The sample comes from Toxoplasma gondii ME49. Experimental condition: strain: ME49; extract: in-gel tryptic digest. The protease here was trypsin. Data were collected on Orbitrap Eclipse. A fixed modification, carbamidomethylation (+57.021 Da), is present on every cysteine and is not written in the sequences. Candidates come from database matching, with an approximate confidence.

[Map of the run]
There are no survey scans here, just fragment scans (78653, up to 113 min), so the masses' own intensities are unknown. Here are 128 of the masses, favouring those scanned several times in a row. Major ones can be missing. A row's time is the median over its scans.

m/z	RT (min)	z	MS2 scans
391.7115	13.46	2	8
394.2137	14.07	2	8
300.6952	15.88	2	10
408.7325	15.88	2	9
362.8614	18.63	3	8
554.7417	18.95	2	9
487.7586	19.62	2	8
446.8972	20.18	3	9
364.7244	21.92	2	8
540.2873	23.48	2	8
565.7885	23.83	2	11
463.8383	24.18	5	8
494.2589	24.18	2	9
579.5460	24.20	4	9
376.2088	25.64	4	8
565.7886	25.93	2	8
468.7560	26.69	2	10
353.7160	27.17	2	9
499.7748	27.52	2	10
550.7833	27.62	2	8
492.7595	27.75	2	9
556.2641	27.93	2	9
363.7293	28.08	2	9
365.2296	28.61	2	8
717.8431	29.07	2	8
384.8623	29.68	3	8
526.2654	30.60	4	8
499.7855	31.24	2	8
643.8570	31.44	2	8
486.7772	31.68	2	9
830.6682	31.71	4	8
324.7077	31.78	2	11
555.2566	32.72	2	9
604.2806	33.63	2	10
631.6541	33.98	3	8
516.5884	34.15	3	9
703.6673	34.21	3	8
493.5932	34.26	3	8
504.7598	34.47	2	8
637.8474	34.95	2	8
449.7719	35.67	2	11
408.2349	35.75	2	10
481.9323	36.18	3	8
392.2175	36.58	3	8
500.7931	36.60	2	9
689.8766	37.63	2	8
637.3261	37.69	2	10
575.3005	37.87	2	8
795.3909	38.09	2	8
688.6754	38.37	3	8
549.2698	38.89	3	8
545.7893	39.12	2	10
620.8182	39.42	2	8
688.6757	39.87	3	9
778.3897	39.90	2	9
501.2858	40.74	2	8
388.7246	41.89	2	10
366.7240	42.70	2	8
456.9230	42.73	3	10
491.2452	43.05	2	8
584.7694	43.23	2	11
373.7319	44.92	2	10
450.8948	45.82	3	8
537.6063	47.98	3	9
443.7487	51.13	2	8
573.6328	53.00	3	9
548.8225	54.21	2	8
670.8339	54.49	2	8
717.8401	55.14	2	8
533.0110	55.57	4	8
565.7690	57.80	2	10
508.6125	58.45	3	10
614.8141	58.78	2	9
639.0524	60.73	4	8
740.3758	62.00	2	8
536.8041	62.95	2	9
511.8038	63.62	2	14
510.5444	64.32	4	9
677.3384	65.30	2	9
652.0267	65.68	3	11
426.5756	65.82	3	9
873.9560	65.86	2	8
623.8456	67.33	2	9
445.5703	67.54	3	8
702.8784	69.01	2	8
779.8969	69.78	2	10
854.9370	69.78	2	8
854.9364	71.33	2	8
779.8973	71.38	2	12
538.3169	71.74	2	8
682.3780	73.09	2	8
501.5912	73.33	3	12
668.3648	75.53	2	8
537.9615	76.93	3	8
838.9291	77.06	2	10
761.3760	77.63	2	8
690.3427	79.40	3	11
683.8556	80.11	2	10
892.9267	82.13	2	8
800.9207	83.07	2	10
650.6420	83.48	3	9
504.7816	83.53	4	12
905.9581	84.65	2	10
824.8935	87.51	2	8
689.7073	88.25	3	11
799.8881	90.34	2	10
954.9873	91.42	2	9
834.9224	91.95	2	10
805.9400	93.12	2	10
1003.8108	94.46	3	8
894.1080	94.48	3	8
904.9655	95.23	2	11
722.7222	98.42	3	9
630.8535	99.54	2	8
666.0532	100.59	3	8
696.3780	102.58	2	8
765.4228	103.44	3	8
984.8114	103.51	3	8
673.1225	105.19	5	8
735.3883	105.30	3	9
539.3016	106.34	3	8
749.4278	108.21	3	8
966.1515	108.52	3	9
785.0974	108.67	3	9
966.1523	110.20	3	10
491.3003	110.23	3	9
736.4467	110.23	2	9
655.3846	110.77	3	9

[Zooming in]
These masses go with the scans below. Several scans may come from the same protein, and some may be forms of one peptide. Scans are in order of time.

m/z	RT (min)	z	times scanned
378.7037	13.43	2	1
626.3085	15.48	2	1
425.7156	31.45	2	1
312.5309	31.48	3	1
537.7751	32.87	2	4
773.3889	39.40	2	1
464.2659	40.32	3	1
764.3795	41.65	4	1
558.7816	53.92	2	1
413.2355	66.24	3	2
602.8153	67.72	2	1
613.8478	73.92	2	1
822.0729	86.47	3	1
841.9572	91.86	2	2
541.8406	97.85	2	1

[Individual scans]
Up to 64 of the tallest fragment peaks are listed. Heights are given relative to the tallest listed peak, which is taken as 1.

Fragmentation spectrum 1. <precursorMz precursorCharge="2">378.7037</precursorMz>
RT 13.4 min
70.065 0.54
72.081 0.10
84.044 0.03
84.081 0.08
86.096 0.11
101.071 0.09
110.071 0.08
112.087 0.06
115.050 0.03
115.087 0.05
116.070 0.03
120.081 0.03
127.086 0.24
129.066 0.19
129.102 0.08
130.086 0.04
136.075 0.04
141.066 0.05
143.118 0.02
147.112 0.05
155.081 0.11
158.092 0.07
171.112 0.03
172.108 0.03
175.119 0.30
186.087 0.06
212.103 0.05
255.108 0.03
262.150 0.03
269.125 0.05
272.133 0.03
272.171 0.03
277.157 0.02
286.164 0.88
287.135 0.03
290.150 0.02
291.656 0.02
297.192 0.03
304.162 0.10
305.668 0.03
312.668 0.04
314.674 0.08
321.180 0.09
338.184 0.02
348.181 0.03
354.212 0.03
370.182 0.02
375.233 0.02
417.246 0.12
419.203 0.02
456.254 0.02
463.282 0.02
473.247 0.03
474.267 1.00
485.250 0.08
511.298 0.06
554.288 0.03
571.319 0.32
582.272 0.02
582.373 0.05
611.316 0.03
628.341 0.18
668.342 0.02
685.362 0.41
Assignments: 175.119 = y1 +R | 304.162 = y2 +E | 474.267 = y4 +LG | 571.319 = y5 +P | 286.164 = y5++ | 628.341 = y6 +G | 314.674 = y6++ | 685.362 = y7 +G | 129.066 = b2 +AG | 186.087 = b3 +G | 287.135 = y2-NH3 | 456.254 = y4-H2O | 554.288 = y5-NH3 | 277.157 = y5-H2O++ | 611.316 = y6-NH3 | 305.668 = y6-H2O++ | 668.342 = y7-NH3 | 101.071 = a2 | 158.092 = a3 | 115.050 = int(GG) | 127.086 = int(GP-CO) | 143.118 = int(LG-CO) | 155.081 = int(GP) | 171.112 = int(LG) | 212.103 = int(GGP) | 70.065 = immonium P | 84.044 = immonium E-H2O | 86.096 = immonium L/I | 112.087 = immonium R-NH3
Candidates:
  AGGPLGER (confidence 95%)

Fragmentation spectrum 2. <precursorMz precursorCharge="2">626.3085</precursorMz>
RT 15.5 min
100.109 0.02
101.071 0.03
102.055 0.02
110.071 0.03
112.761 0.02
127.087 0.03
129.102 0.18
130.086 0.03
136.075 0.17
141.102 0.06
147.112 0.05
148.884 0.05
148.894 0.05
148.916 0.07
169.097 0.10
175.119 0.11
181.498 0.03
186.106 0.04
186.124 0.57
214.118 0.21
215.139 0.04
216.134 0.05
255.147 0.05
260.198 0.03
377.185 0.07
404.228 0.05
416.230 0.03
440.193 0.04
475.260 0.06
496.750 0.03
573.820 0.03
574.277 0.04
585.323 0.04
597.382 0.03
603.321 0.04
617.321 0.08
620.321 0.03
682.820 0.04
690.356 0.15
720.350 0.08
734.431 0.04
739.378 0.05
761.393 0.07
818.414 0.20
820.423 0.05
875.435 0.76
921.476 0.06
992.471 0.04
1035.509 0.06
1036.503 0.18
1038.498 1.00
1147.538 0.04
Assignments: 175.119 = y1 +R | 404.228 = y3 +TQ | 475.260 = y4 +A | 603.321 = y5 +Q | 690.356 = y6 +S | 761.393 = y7 +A | 818.414 = y8 +G | 875.435 = y9 +G | 1038.498 = y10 +Y | 214.118 = b2 +NV | 377.185 = b3 +Y | 186.124 = a2 | 101.071 = immonium Q | 136.075 = immonium Y
Candidates:
  NVYGGASQATQR (confidence 99%)

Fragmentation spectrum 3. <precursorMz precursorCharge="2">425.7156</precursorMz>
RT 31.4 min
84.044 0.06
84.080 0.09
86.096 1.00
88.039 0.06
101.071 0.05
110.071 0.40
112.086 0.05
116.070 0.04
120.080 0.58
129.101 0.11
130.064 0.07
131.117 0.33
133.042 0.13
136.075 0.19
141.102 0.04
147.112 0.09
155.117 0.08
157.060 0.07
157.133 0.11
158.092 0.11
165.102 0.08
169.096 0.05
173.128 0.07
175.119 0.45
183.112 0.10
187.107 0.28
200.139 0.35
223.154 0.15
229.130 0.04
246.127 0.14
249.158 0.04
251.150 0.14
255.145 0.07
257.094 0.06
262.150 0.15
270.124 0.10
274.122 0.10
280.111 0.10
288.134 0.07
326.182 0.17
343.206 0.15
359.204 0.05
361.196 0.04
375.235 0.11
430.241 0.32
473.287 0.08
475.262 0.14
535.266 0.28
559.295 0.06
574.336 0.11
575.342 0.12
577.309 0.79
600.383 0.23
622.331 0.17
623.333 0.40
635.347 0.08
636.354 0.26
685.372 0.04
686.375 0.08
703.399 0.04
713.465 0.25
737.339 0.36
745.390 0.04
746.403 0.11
Assignments: 175.119 = y1 +R | 343.206 = y3 +PA | 430.241 = y4 +S | 577.309 = y5 +F | 737.339 = y6 +C | 274.122 = b2 +LC | 158.092 = y1-NH3 | 229.130 = y2-NH3 | 326.182 = y3-NH3 | 559.295 = y5-H2O | 246.127 = a2 | 86.096 = immonium L/I | 112.086 = immonium R-NH3 | 120.080 = immonium F | 133.042 = immonium C(cam)
Candidates:
  LCFSPAR (confidence 99%)

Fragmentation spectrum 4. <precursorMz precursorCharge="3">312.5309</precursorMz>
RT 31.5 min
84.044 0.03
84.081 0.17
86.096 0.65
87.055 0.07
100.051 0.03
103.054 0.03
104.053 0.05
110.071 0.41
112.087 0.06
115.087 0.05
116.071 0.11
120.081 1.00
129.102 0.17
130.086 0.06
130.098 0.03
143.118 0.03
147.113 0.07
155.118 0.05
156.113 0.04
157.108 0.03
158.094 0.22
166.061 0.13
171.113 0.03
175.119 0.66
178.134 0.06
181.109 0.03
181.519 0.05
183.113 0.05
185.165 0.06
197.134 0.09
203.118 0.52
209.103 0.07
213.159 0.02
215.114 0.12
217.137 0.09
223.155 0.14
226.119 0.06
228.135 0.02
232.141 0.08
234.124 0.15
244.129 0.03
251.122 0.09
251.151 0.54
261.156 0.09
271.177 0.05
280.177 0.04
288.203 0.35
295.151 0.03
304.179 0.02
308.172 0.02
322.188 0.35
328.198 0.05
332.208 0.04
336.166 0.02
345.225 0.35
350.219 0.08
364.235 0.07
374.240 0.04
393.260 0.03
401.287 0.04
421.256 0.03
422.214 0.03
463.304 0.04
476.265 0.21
Assignments: 175.119 = y1 +R | 288.203 = y2 +L | 401.287 = y3 +I | 251.151 = b2 +LH | 322.188 = b3 +A | 421.256 = b4 +V | 157.108 = y1-H2O | 158.094 = y1-NH3 | 271.177 = y2-NH3 | 304.179 = b3-H2O | 223.155 = a2 | 393.260 = a4 | 143.118 = int(AV-CO) | 171.113 = int(AV) | 181.109 = int(HA-CO) | 209.103 = int(HA) | 228.135 = int(NI) | 308.172 = int(HAV) | 422.214 = int(HAVN) | 86.096 = immonium L/I | 87.055 = immonium N | 110.071 = immonium H | 112.087 = immonium R-NH3
Candidates:
  LHAVNILR (confidence 99%)

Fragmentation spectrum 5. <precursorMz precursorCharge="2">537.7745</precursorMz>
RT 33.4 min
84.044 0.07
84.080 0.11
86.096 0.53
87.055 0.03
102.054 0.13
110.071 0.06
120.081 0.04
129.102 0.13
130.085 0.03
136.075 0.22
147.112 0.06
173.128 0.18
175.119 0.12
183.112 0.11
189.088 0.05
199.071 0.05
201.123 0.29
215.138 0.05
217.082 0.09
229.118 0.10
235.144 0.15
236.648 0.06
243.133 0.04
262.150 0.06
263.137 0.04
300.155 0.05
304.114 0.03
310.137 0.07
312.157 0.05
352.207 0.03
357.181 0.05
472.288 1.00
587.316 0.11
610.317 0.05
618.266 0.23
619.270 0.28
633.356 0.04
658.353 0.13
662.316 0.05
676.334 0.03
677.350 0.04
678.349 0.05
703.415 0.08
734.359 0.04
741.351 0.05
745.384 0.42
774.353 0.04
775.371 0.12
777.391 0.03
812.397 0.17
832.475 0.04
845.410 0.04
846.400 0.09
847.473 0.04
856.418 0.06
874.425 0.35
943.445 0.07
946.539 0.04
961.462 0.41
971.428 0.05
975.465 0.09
Assignments: 175.119 = y1 +R | 262.150 = y2 +S | 472.288 = y4 +PL | 587.316 = y5 +D | 658.353 = y6 +A | 745.384 = y7 +S | 874.425 = y8 +E | 961.462 = y9 +S | 201.123 = b2 +LS | 856.418 = y8-H2O | 943.445 = y9-H2O | 183.112 = b2-H2O | 312.157 = b3-H2O | 173.128 = a2 | 189.088 = int(SE-CO) | 199.071 = int(SE-H2O) | 217.082 = int(SE) | 304.114 = int(SES) | 84.044 = immonium E-H2O | 86.096 = immonium L/I | 102.054 = immonium E
Candidates:
  LSESADPLSR (confidence 99%)

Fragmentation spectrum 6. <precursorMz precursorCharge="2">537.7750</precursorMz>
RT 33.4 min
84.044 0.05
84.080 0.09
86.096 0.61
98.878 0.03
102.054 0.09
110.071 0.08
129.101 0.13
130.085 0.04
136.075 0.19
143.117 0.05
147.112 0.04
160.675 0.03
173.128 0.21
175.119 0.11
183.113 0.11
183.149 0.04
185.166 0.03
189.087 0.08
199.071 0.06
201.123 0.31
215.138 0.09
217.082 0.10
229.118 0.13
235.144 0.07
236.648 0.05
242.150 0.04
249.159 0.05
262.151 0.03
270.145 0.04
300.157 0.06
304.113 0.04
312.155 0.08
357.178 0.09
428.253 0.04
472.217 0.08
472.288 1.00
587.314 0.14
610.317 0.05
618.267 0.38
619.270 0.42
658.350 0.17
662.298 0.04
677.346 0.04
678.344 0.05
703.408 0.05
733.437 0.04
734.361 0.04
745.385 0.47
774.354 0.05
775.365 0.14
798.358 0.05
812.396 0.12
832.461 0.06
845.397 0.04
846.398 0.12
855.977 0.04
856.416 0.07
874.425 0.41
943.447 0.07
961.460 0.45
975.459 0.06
Same precursor as scan 5 and at about the same time. The peaks in common include that scan's y1, y2, y4, y5, y6, y7, y8 and y9.
Assignments: 175.119 = y1 +R | 262.151 = y2 +S | 472.288 = y4 +PL | 587.314 = y5 +D | 658.350 = y6 +A | 745.385 = y7 +S | 874.425 = y8 +E | 961.460 = y9 +S | 201.123 = b2 +LS | 856.416 = y8-H2O | 943.447 = y9-H2O | 183.113 = b2-H2O | 312.155 = b3-H2O | 173.128 = a2 | 189.087 = int(SE-CO) | 199.071 = int(SE-H2O) | 217.082 = int(SE) | 304.113 = int(SES) | 84.044 = immonium E-H2O | 86.096 = immonium L/I | 102.054 = immonium E
Candidates:
  LSESADPLSR (confidence 99%)

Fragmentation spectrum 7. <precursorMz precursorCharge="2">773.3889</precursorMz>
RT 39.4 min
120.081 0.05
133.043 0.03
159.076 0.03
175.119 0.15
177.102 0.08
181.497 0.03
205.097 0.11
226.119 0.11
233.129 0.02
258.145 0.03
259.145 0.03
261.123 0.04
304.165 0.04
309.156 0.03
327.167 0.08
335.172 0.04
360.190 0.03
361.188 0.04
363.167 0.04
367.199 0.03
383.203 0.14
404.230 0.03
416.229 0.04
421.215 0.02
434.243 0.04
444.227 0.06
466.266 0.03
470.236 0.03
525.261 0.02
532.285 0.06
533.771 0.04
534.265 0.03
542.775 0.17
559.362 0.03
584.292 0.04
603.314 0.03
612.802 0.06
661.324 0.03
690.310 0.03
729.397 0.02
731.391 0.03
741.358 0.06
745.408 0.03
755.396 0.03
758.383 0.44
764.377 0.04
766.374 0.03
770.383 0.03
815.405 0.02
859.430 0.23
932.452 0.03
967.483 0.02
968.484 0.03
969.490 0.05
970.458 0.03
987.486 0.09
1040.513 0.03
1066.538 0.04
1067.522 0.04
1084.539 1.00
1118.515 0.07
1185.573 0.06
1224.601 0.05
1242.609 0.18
Assignments: 175.119 = y1 +R | 404.230 = y3 +TQ | 532.285 = y5 +GA | 661.324 = y6 +E | 758.383 = y7 +P | 859.430 = y8 +T | 987.486 = y9 +Q | 1084.539 = y10 +P | 542.775 = y10++ | 1185.573 = y11 +T | 1242.609 = y12 +G | 205.097 = b2 +GF | 304.165 = b3 +V | 361.188 = b4 +G | 741.358 = y7-NH3 | 421.215 = y8-H2O++ | 970.458 = y9-NH3 | 1066.538 = y10-H2O | 1067.522 = y10-NH3 | 533.771 = y10-H2O++ | 534.265 = y10-NH3++ | 584.292 = y11-H2O++ | 1224.601 = y12-H2O | 612.802 = y12-H2O++ | 444.227 = b5-H2O | 770.383 = b8-H2O | 177.102 = a2 | 764.377 = prec-H2O++ | 159.076 = int(GT) | 226.119 = int(PQ) | 258.145 = int(VGT) | 309.156 = int(TPQ-H2O) | 327.167 = int(TPQ) | 120.081 = immonium F
Candidates:
  GFVGTPQTPEGATQR (confidence 99%)

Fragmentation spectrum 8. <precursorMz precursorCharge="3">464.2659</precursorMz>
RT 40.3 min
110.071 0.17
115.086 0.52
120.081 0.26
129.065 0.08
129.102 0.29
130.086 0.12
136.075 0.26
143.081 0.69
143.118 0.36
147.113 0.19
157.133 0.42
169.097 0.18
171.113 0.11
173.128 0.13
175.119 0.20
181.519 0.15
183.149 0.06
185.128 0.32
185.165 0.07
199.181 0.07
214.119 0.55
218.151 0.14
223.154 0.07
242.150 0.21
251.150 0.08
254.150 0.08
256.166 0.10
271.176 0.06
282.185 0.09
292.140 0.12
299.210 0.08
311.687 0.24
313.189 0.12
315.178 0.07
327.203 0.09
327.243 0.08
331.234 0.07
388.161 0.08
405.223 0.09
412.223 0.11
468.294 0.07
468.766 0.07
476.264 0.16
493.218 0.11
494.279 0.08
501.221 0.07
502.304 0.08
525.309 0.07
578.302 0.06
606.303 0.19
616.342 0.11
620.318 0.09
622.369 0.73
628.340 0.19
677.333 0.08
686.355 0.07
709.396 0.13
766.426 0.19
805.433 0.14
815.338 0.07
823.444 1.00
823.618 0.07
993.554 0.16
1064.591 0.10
Assignments: 147.113 = y1 +K | 218.151 = y2 +A | 331.234 = y3 +L | 468.294 = y4 +H | 525.309 = y5 +G | 622.369 = y6 +P | 311.687 = y6++ | 709.396 = y7 +S | 766.426 = y8 +G | 823.444 = y9 +G | 412.223 = y9++ | 468.766 = y10++ +L | 993.554 = y11 +G | 1064.591 = y12 +A | 143.081 = b2 +AA | 214.119 = b3 +A | 327.203 = b4 +L | 129.102 = y1-H2O | 130.086 = y1-NH3 | 805.433 = y9-H2O | 616.342 = y14-NH3++ | 115.086 = a2 | 299.210 = a4 | 129.065 = int(AG) | 143.118 = int(GL-CO) | 157.133 = int(AL-CO) | 171.113 = int(GL) | 185.128 = int(AL) | 223.154 = int(HL-CO) | 242.150 = int(LAG) | 251.150 = int(HL) | 256.166 = int(AAL) | 292.140 = int(PGH) | 313.189 = int(ALAG) | 405.223 = int(PGHL) | 476.264 = int(PGHLA) | 110.071 = immonium H
Candidates:
  AAALAGLGGSPGHLAK (confidence 99%)

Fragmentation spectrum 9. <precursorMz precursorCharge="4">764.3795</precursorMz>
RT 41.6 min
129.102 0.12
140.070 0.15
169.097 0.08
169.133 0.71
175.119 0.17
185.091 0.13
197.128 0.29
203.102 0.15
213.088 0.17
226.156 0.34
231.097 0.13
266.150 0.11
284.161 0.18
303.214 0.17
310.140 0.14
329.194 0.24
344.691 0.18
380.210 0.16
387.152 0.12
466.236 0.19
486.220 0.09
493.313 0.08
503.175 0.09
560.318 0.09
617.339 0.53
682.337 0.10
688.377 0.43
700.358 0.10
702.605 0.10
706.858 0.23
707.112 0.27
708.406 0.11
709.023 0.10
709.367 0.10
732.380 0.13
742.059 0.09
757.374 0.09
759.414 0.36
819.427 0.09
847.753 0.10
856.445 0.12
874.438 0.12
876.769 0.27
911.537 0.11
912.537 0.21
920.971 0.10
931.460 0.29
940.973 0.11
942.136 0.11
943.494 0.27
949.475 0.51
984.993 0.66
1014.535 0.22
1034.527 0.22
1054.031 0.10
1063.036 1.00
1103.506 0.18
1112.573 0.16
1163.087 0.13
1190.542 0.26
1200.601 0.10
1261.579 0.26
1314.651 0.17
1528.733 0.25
Assignments: 175.119 = y1 +R | 303.214 = y2 +K | 560.318 = y5 +GAE | 617.339 = y6 +G | 688.377 = y7 +A | 344.691 = y7++ | 759.414 = y8 +A | 380.210 = y8++ | 874.438 = y9 +D | 931.460 = y10 +G | 466.236 = y10++ | 1103.506 = y12 +GD | 1190.542 = y13 +S | 1261.579 = y14 +A | 1528.733 = y17 +PAV | 920.971 = y20++ +SPK | 949.475 = y21++ +G | 984.993 = y22++ +A | 1034.527 = y23++ +V | 1063.036 = y24++ +G | 709.023 = y24+++ | 1112.573 = y25++ +V | 742.059 = y25+++ | 1163.087 = y26++ +T | 847.753 = y28+++ +SE | 1314.651 = y29++ +S | 876.769 = y29+++ | 942.136 = y31+++ +PV | 706.858 = y31++++ | 231.097 = b2 +ET | 940.973 = y21-NH3++ | 213.088 = b2-H2O | 310.140 = b3-H2O | 1054.031 = b23-NH3++ | 203.102 = a2 | 169.097 = int(PA) | 169.133 = int(PV-CO) | 185.091 = int(SP) | 197.128 = int(PV) | 226.156 = int(PK) | 266.150 = int(PVS-H2O) | 284.161 = int(PVS) | 493.313 = int(PKPAV) | 707.112 = y31++++ M+1
Candidates:
  ETPVSSETVGVAGSPKPAVASGDGDAAGGAEKR (confidence 99%)

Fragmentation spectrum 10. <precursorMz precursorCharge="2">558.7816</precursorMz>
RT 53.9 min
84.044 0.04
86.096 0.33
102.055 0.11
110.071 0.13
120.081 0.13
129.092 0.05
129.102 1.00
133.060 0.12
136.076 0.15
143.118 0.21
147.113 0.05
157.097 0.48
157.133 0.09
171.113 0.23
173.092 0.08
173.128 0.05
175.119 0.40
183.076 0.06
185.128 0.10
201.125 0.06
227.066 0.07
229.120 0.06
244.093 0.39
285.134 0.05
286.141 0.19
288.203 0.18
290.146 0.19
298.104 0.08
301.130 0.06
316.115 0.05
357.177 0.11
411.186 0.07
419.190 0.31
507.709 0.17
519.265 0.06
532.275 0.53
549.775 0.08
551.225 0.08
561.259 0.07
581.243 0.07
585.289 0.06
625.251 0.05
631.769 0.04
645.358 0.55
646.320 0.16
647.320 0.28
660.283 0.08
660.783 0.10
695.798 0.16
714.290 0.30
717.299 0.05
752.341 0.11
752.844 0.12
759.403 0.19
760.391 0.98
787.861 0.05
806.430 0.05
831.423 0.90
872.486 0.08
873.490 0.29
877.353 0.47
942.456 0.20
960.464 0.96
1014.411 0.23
Assignments: 175.119 = y1 +R | 290.146 = y2 +D | 419.190 = y3 +E | 532.275 = y4 +L | 645.358 = y5 +L | 760.391 = y6 +D | 831.423 = y7 +A | 960.464 = y8 +E | 157.097 = b2 +GV | 286.141 = b3 +E | 357.177 = b4 +A | 585.289 = b6 +DL | 129.102 = a2 | 549.775 = prec-H2O++ | 201.125 = int(VE-CO) | 229.120 = int(VE) | 298.104 = int(EAD-H2O) | 316.115 = int(EAD) | 84.044 = immonium E-H2O | 86.096 = immonium L/I | 102.055 = immonium E
Candidates:
  GVEADLLEDR (confidence 99%)

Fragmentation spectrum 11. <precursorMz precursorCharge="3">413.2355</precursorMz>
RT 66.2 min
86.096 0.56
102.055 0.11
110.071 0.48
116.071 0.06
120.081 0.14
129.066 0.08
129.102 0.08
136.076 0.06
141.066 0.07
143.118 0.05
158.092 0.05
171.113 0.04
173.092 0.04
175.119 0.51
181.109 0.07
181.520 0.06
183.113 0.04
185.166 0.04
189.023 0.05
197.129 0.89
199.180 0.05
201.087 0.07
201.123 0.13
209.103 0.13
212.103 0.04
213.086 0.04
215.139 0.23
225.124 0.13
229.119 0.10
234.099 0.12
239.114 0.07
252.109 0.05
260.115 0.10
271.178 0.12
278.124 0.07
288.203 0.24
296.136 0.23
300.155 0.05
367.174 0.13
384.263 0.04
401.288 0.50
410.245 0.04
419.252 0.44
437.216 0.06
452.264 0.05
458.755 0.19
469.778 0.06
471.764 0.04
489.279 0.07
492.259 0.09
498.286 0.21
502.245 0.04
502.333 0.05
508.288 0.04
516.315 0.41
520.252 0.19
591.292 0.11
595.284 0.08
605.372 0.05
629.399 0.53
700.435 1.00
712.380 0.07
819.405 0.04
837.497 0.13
Assignments: 175.119 = y1 +R | 288.203 = y2 +L | 401.288 = y3 +L | 516.315 = y4 +D | 629.399 = y5 +L | 700.435 = y6 +A | 837.497 = y7 +H | 419.252 = y7++ | 469.778 = y8++ +T | 498.286 = y9++ +G | 300.155 = b3 +ELG | 158.092 = y1-NH3 | 271.178 = y2-NH3 | 384.263 = y3-NH3 | 410.245 = y7-H2O++ | 489.279 = y9-H2O++ | 225.124 = b2-H2O | 520.252 = b5-H2O | 591.292 = b6-H2O | 819.405 = b8-H2O | 102.055 = a1 | 215.139 = a2 | 143.118 = int(LG-CO) | 171.113 = int(LG) | 181.109 = int(HA-CO) | 201.123 = int(LD-CO) | 209.103 = int(HA) | 229.119 = int(LD) | 239.114 = int(TH) | 278.124 = int(GTH-H2O) | 296.136 = int(GTH) | 367.174 = int(GTHA) | 437.216 = int(HALD) | 86.096 = immonium L/I | 110.071 = immonium H
Candidates:
  ELGTHALDLLR (confidence 99%)

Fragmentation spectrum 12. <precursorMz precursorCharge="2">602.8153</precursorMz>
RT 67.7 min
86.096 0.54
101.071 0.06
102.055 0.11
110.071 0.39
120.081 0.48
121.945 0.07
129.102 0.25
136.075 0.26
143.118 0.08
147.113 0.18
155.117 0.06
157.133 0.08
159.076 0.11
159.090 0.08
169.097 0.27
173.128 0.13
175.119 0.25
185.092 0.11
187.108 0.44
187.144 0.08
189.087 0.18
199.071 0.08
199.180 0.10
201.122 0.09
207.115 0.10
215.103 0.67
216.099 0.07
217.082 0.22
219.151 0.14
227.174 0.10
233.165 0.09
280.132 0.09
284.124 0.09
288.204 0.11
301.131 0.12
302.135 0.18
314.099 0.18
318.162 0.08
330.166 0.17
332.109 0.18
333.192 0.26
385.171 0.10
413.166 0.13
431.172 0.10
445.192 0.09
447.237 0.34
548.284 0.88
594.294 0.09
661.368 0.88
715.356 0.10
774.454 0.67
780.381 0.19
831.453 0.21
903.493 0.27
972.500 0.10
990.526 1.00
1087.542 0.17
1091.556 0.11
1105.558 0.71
Assignments: 147.113 = y1 +K | 333.192 = y2 +W | 447.237 = y3 +N | 548.284 = y4 +T | 661.368 = y5 +L | 774.454 = y6 +L | 903.493 = y7 +E | 990.526 = y8 +S | 1105.558 = y9 +D | 215.103 = b2 +VD | 302.135 = b3 +S | 431.172 = b4 +E | 129.102 = y1-H2O | 1087.542 = y9-H2O | 284.124 = b3-H2O | 413.166 = b4-H2O | 187.108 = a2 | 594.294 = prec-NH3++ | 189.087 = int(SE-CO) | 199.071 = int(SE-H2O) | 199.180 = int(LL-CO) | 216.099 = int(TN) | 217.082 = int(SE) | 227.174 = int(LL) | 301.131 = int(NW) | 314.099 = int(DSE-H2O) | 330.166 = int(SEL) | 332.109 = int(DSE) | 445.192 = int(DSEL) | 86.096 = immonium L/I | 102.055 = immonium E | 159.090 = immonium W
Candidates:
  VDSELLTNWK (confidence 99%)

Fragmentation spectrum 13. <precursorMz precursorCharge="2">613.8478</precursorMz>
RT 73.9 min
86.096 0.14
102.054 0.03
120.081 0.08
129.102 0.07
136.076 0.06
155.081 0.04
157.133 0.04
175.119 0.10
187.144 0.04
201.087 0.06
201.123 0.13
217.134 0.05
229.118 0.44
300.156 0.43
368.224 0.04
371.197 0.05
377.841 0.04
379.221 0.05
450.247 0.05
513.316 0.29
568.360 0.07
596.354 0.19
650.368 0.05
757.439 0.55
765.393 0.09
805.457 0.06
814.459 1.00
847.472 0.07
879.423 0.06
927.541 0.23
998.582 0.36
Assignments: 175.119 = y1 +R | 513.316 = y4 +PLQ | 757.439 = y6 +PF | 379.221 = y6++ | 814.459 = y7 +G | 927.541 = y8 +L | 998.582 = y9 +A | 229.118 = b2 +VE | 300.156 = b3 +A | 201.123 = a2 | 155.081 = int(GP) | 201.087 = int(EA) | 86.096 = immonium L/I | 102.054 = immonium E | 120.081 = immonium F
Candidates:
  VEALGPFPLQR (confidence 99%)

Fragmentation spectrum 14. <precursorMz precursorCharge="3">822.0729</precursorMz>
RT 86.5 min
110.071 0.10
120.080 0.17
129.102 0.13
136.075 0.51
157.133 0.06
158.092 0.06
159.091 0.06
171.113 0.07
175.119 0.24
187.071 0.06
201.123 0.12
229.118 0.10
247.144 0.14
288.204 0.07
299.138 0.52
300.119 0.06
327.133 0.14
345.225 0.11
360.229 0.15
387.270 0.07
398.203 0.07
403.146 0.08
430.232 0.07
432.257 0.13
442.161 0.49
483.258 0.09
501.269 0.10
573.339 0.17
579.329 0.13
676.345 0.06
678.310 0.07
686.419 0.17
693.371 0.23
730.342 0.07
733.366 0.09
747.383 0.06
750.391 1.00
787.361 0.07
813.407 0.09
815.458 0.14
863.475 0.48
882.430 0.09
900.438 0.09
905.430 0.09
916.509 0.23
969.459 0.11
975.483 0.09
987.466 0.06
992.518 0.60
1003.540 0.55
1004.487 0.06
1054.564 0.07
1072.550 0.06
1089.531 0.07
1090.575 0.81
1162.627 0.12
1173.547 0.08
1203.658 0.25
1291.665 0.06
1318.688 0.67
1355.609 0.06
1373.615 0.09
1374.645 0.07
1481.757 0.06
Assignments: 175.119 = y1 +R | 288.204 = y2 +L | 345.225 = y3 +G | 432.257 = y4 +S | 579.329 = y5 +F | 693.371 = y6 +N | 750.391 = y7 +G | 863.475 = y8 +L | 992.518 = y9 +E | 1162.627 = y11 +AV | 1291.665 = y12 +E | 201.123 = b2 +LS | 430.232 = b4 +QT | 501.269 = b5 +A | 730.342 = b8 +GGD | 787.361 = b9 +G | 900.438 = b10 +L | 987.466 = b11 +S | 1173.547 = b13 +GE | 1373.615 = b15 +EA | 158.092 = y1-NH3 | 676.345 = y6-NH3 | 733.366 = y7-NH3 | 975.483 = y9-NH3 | 483.258 = b5-H2O | 882.430 = b10-H2O | 969.459 = b11-H2O | 1355.609 = b15-H2O | 171.113 = int(GL) | 187.071 = int(GE) | 229.118 = int(VE) | 403.146 = int(SGEE) | 120.080 = immonium F
Candidates:
  LSQTAGGDGLSGEEAVELGNFSGLR (confidence 99%)
Probably co-isolated: YYDLSSTEIGELVR [z=2] - 327.133 = b2 | 387.270 = y3 | 442.161 = b3 | 573.339 = y5 | 686.419 = y6 | 815.458 = y7 | 916.509 = y8 | 1003.540 = y9 | 1090.575 = y10 | 1203.658 = y11 | 1318.688 = y12 | 1481.757 = y13

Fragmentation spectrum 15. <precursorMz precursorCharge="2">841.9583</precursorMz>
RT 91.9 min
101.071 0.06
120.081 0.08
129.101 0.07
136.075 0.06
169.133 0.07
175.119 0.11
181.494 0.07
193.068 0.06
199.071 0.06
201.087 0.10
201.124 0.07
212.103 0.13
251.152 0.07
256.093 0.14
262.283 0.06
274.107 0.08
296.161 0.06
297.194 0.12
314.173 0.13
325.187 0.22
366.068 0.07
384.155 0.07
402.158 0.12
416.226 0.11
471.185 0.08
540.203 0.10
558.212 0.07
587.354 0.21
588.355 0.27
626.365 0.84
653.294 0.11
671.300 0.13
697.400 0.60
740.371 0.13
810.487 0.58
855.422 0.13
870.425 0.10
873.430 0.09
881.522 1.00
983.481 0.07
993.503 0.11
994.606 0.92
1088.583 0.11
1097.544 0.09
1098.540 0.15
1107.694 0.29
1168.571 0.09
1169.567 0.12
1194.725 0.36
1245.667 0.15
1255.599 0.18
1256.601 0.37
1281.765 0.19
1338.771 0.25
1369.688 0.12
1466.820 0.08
Assignments: 175.119 = y1 +R | 416.226 = y4 +GPS | 626.365 = y6 +PL | 697.400 = y7 +A | 810.487 = y8 +L | 881.522 = y9 +A | 994.606 = y10 +L | 1107.694 = y11 +L | 1194.725 = y12 +S | 1281.765 = y13 +S | 1338.771 = y14 +G | 1466.820 = y16 +GA | 274.107 = b3 +DTG | 402.158 = b5 +AG | 873.430 = b10 | 199.071 = b2-H2O | 256.093 = b3-H2O | 384.155 = b5-H2O | 471.185 = b6-H2O | 558.212 = b7-H2O | 671.300 = b8-H2O | 855.422 = b10-H2O | 201.124 = int(SL)
Candidates:
  DTGAGSSLLALAPLGPSR (confidence 99%)

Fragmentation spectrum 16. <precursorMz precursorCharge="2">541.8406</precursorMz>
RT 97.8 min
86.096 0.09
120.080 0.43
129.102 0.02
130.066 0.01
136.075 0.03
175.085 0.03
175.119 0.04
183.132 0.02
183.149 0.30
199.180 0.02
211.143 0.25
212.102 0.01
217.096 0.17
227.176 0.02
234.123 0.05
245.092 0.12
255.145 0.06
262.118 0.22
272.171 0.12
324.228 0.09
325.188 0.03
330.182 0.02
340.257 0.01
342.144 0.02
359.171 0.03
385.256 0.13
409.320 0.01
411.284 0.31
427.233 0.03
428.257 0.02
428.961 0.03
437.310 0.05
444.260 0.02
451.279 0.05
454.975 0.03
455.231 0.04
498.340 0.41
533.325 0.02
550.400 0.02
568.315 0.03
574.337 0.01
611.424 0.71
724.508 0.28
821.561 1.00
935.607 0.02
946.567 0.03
Assignments: 175.119 = y1 +R | 272.171 = y2 +P | 385.256 = y3 +I | 498.340 = y4 +L | 611.424 = y5 +L | 724.508 = y6 +L | 821.561 = y7 +P | 411.284 = y7++ | 935.607 = y8 +N | 262.118 = b2 +FN | 359.171 = b3 +P | 255.145 = y2-NH3 | 245.092 = b2-NH3 | 342.144 = b3-NH3 | 455.231 = b4-NH3 | 568.315 = b5-NH3 | 234.123 = a2 | 533.325 = prec-NH3++ | 183.149 = int(PL-CO) | 199.180 = int(LL-CO) | 211.143 = int(PL) | 212.102 = int(NP) | 227.176 = int(LL) | 324.228 = int(PLL) | 325.188 = int(NPL) | 340.257 = int(LLL) | 437.310 = int(PLLL) | 550.400 = int(PLLLI) | 86.096 = immonium L/I | 120.080 = immonium F
Candidates:
  FNPLLLIPR (confidence 99%)

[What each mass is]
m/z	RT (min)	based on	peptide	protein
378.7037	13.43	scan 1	AGGPLGER	Uncharacterized protein (S8EZD2)
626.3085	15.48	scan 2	NVYGGASQATQR	Uncharacterized protein (S8EZD2)
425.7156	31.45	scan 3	LCFSPAR	Uncharacterized protein (S8EZD2)
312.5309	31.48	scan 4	LHAVNILR	Uncharacterized protein (S8EZD2)
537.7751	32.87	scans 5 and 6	LSESADPLSR	Uncharacterized protein (S8EZD2)
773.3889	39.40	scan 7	GFVGTPQTPEGATQR	Uncharacterized protein (S8EZD2)
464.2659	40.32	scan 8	AAALAGLGGSPGHLAK	Uncharacterized protein (S8EZD2)
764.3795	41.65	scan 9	ETPVSSETVGVAGSPKPAVASGDGDAAGGAEKR	Uncharacterized protein (S8EZD2)
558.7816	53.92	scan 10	GVEADLLEDR	Uncharacterized protein (S8EZD2)
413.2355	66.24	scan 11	ELGTHALDLLR	Uncharacterized protein (S8EZD2)
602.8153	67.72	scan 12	VDSELLTNWK	Uncharacterized protein (S8EZD2)
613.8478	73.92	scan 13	VEALGPFPLQR	Uncharacterized protein (S8EZD2)
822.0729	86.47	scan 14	LSQTAGGDGLSGEEAVELGNFSGLR	Uncharacterized protein (S8EZD2)
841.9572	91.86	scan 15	DTGAGSSLLALAPLGPSR	Uncharacterized protein (S8EZD2)
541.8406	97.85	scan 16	FNPLLLIPR	Uncharacterized protein (S8EZD2)

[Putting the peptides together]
- Scans 1, 2, 3, 4, 5, 6, 7, 8, 9, 10, 11, 12, 13, 14, 15 and 16: 15 peptides of Uncharacterized protein (TGME49_264890, S8EZD2). These scans cover residues 119-126, 141-165, 179-188, 296-307, 614-622, 848-857, 863-873, 947-957, 1131-1148, 1153-1168, 1199-1231, 1239-1246, 1371-1385, 1703-1709 and 1834-1843 of its 1937 residues.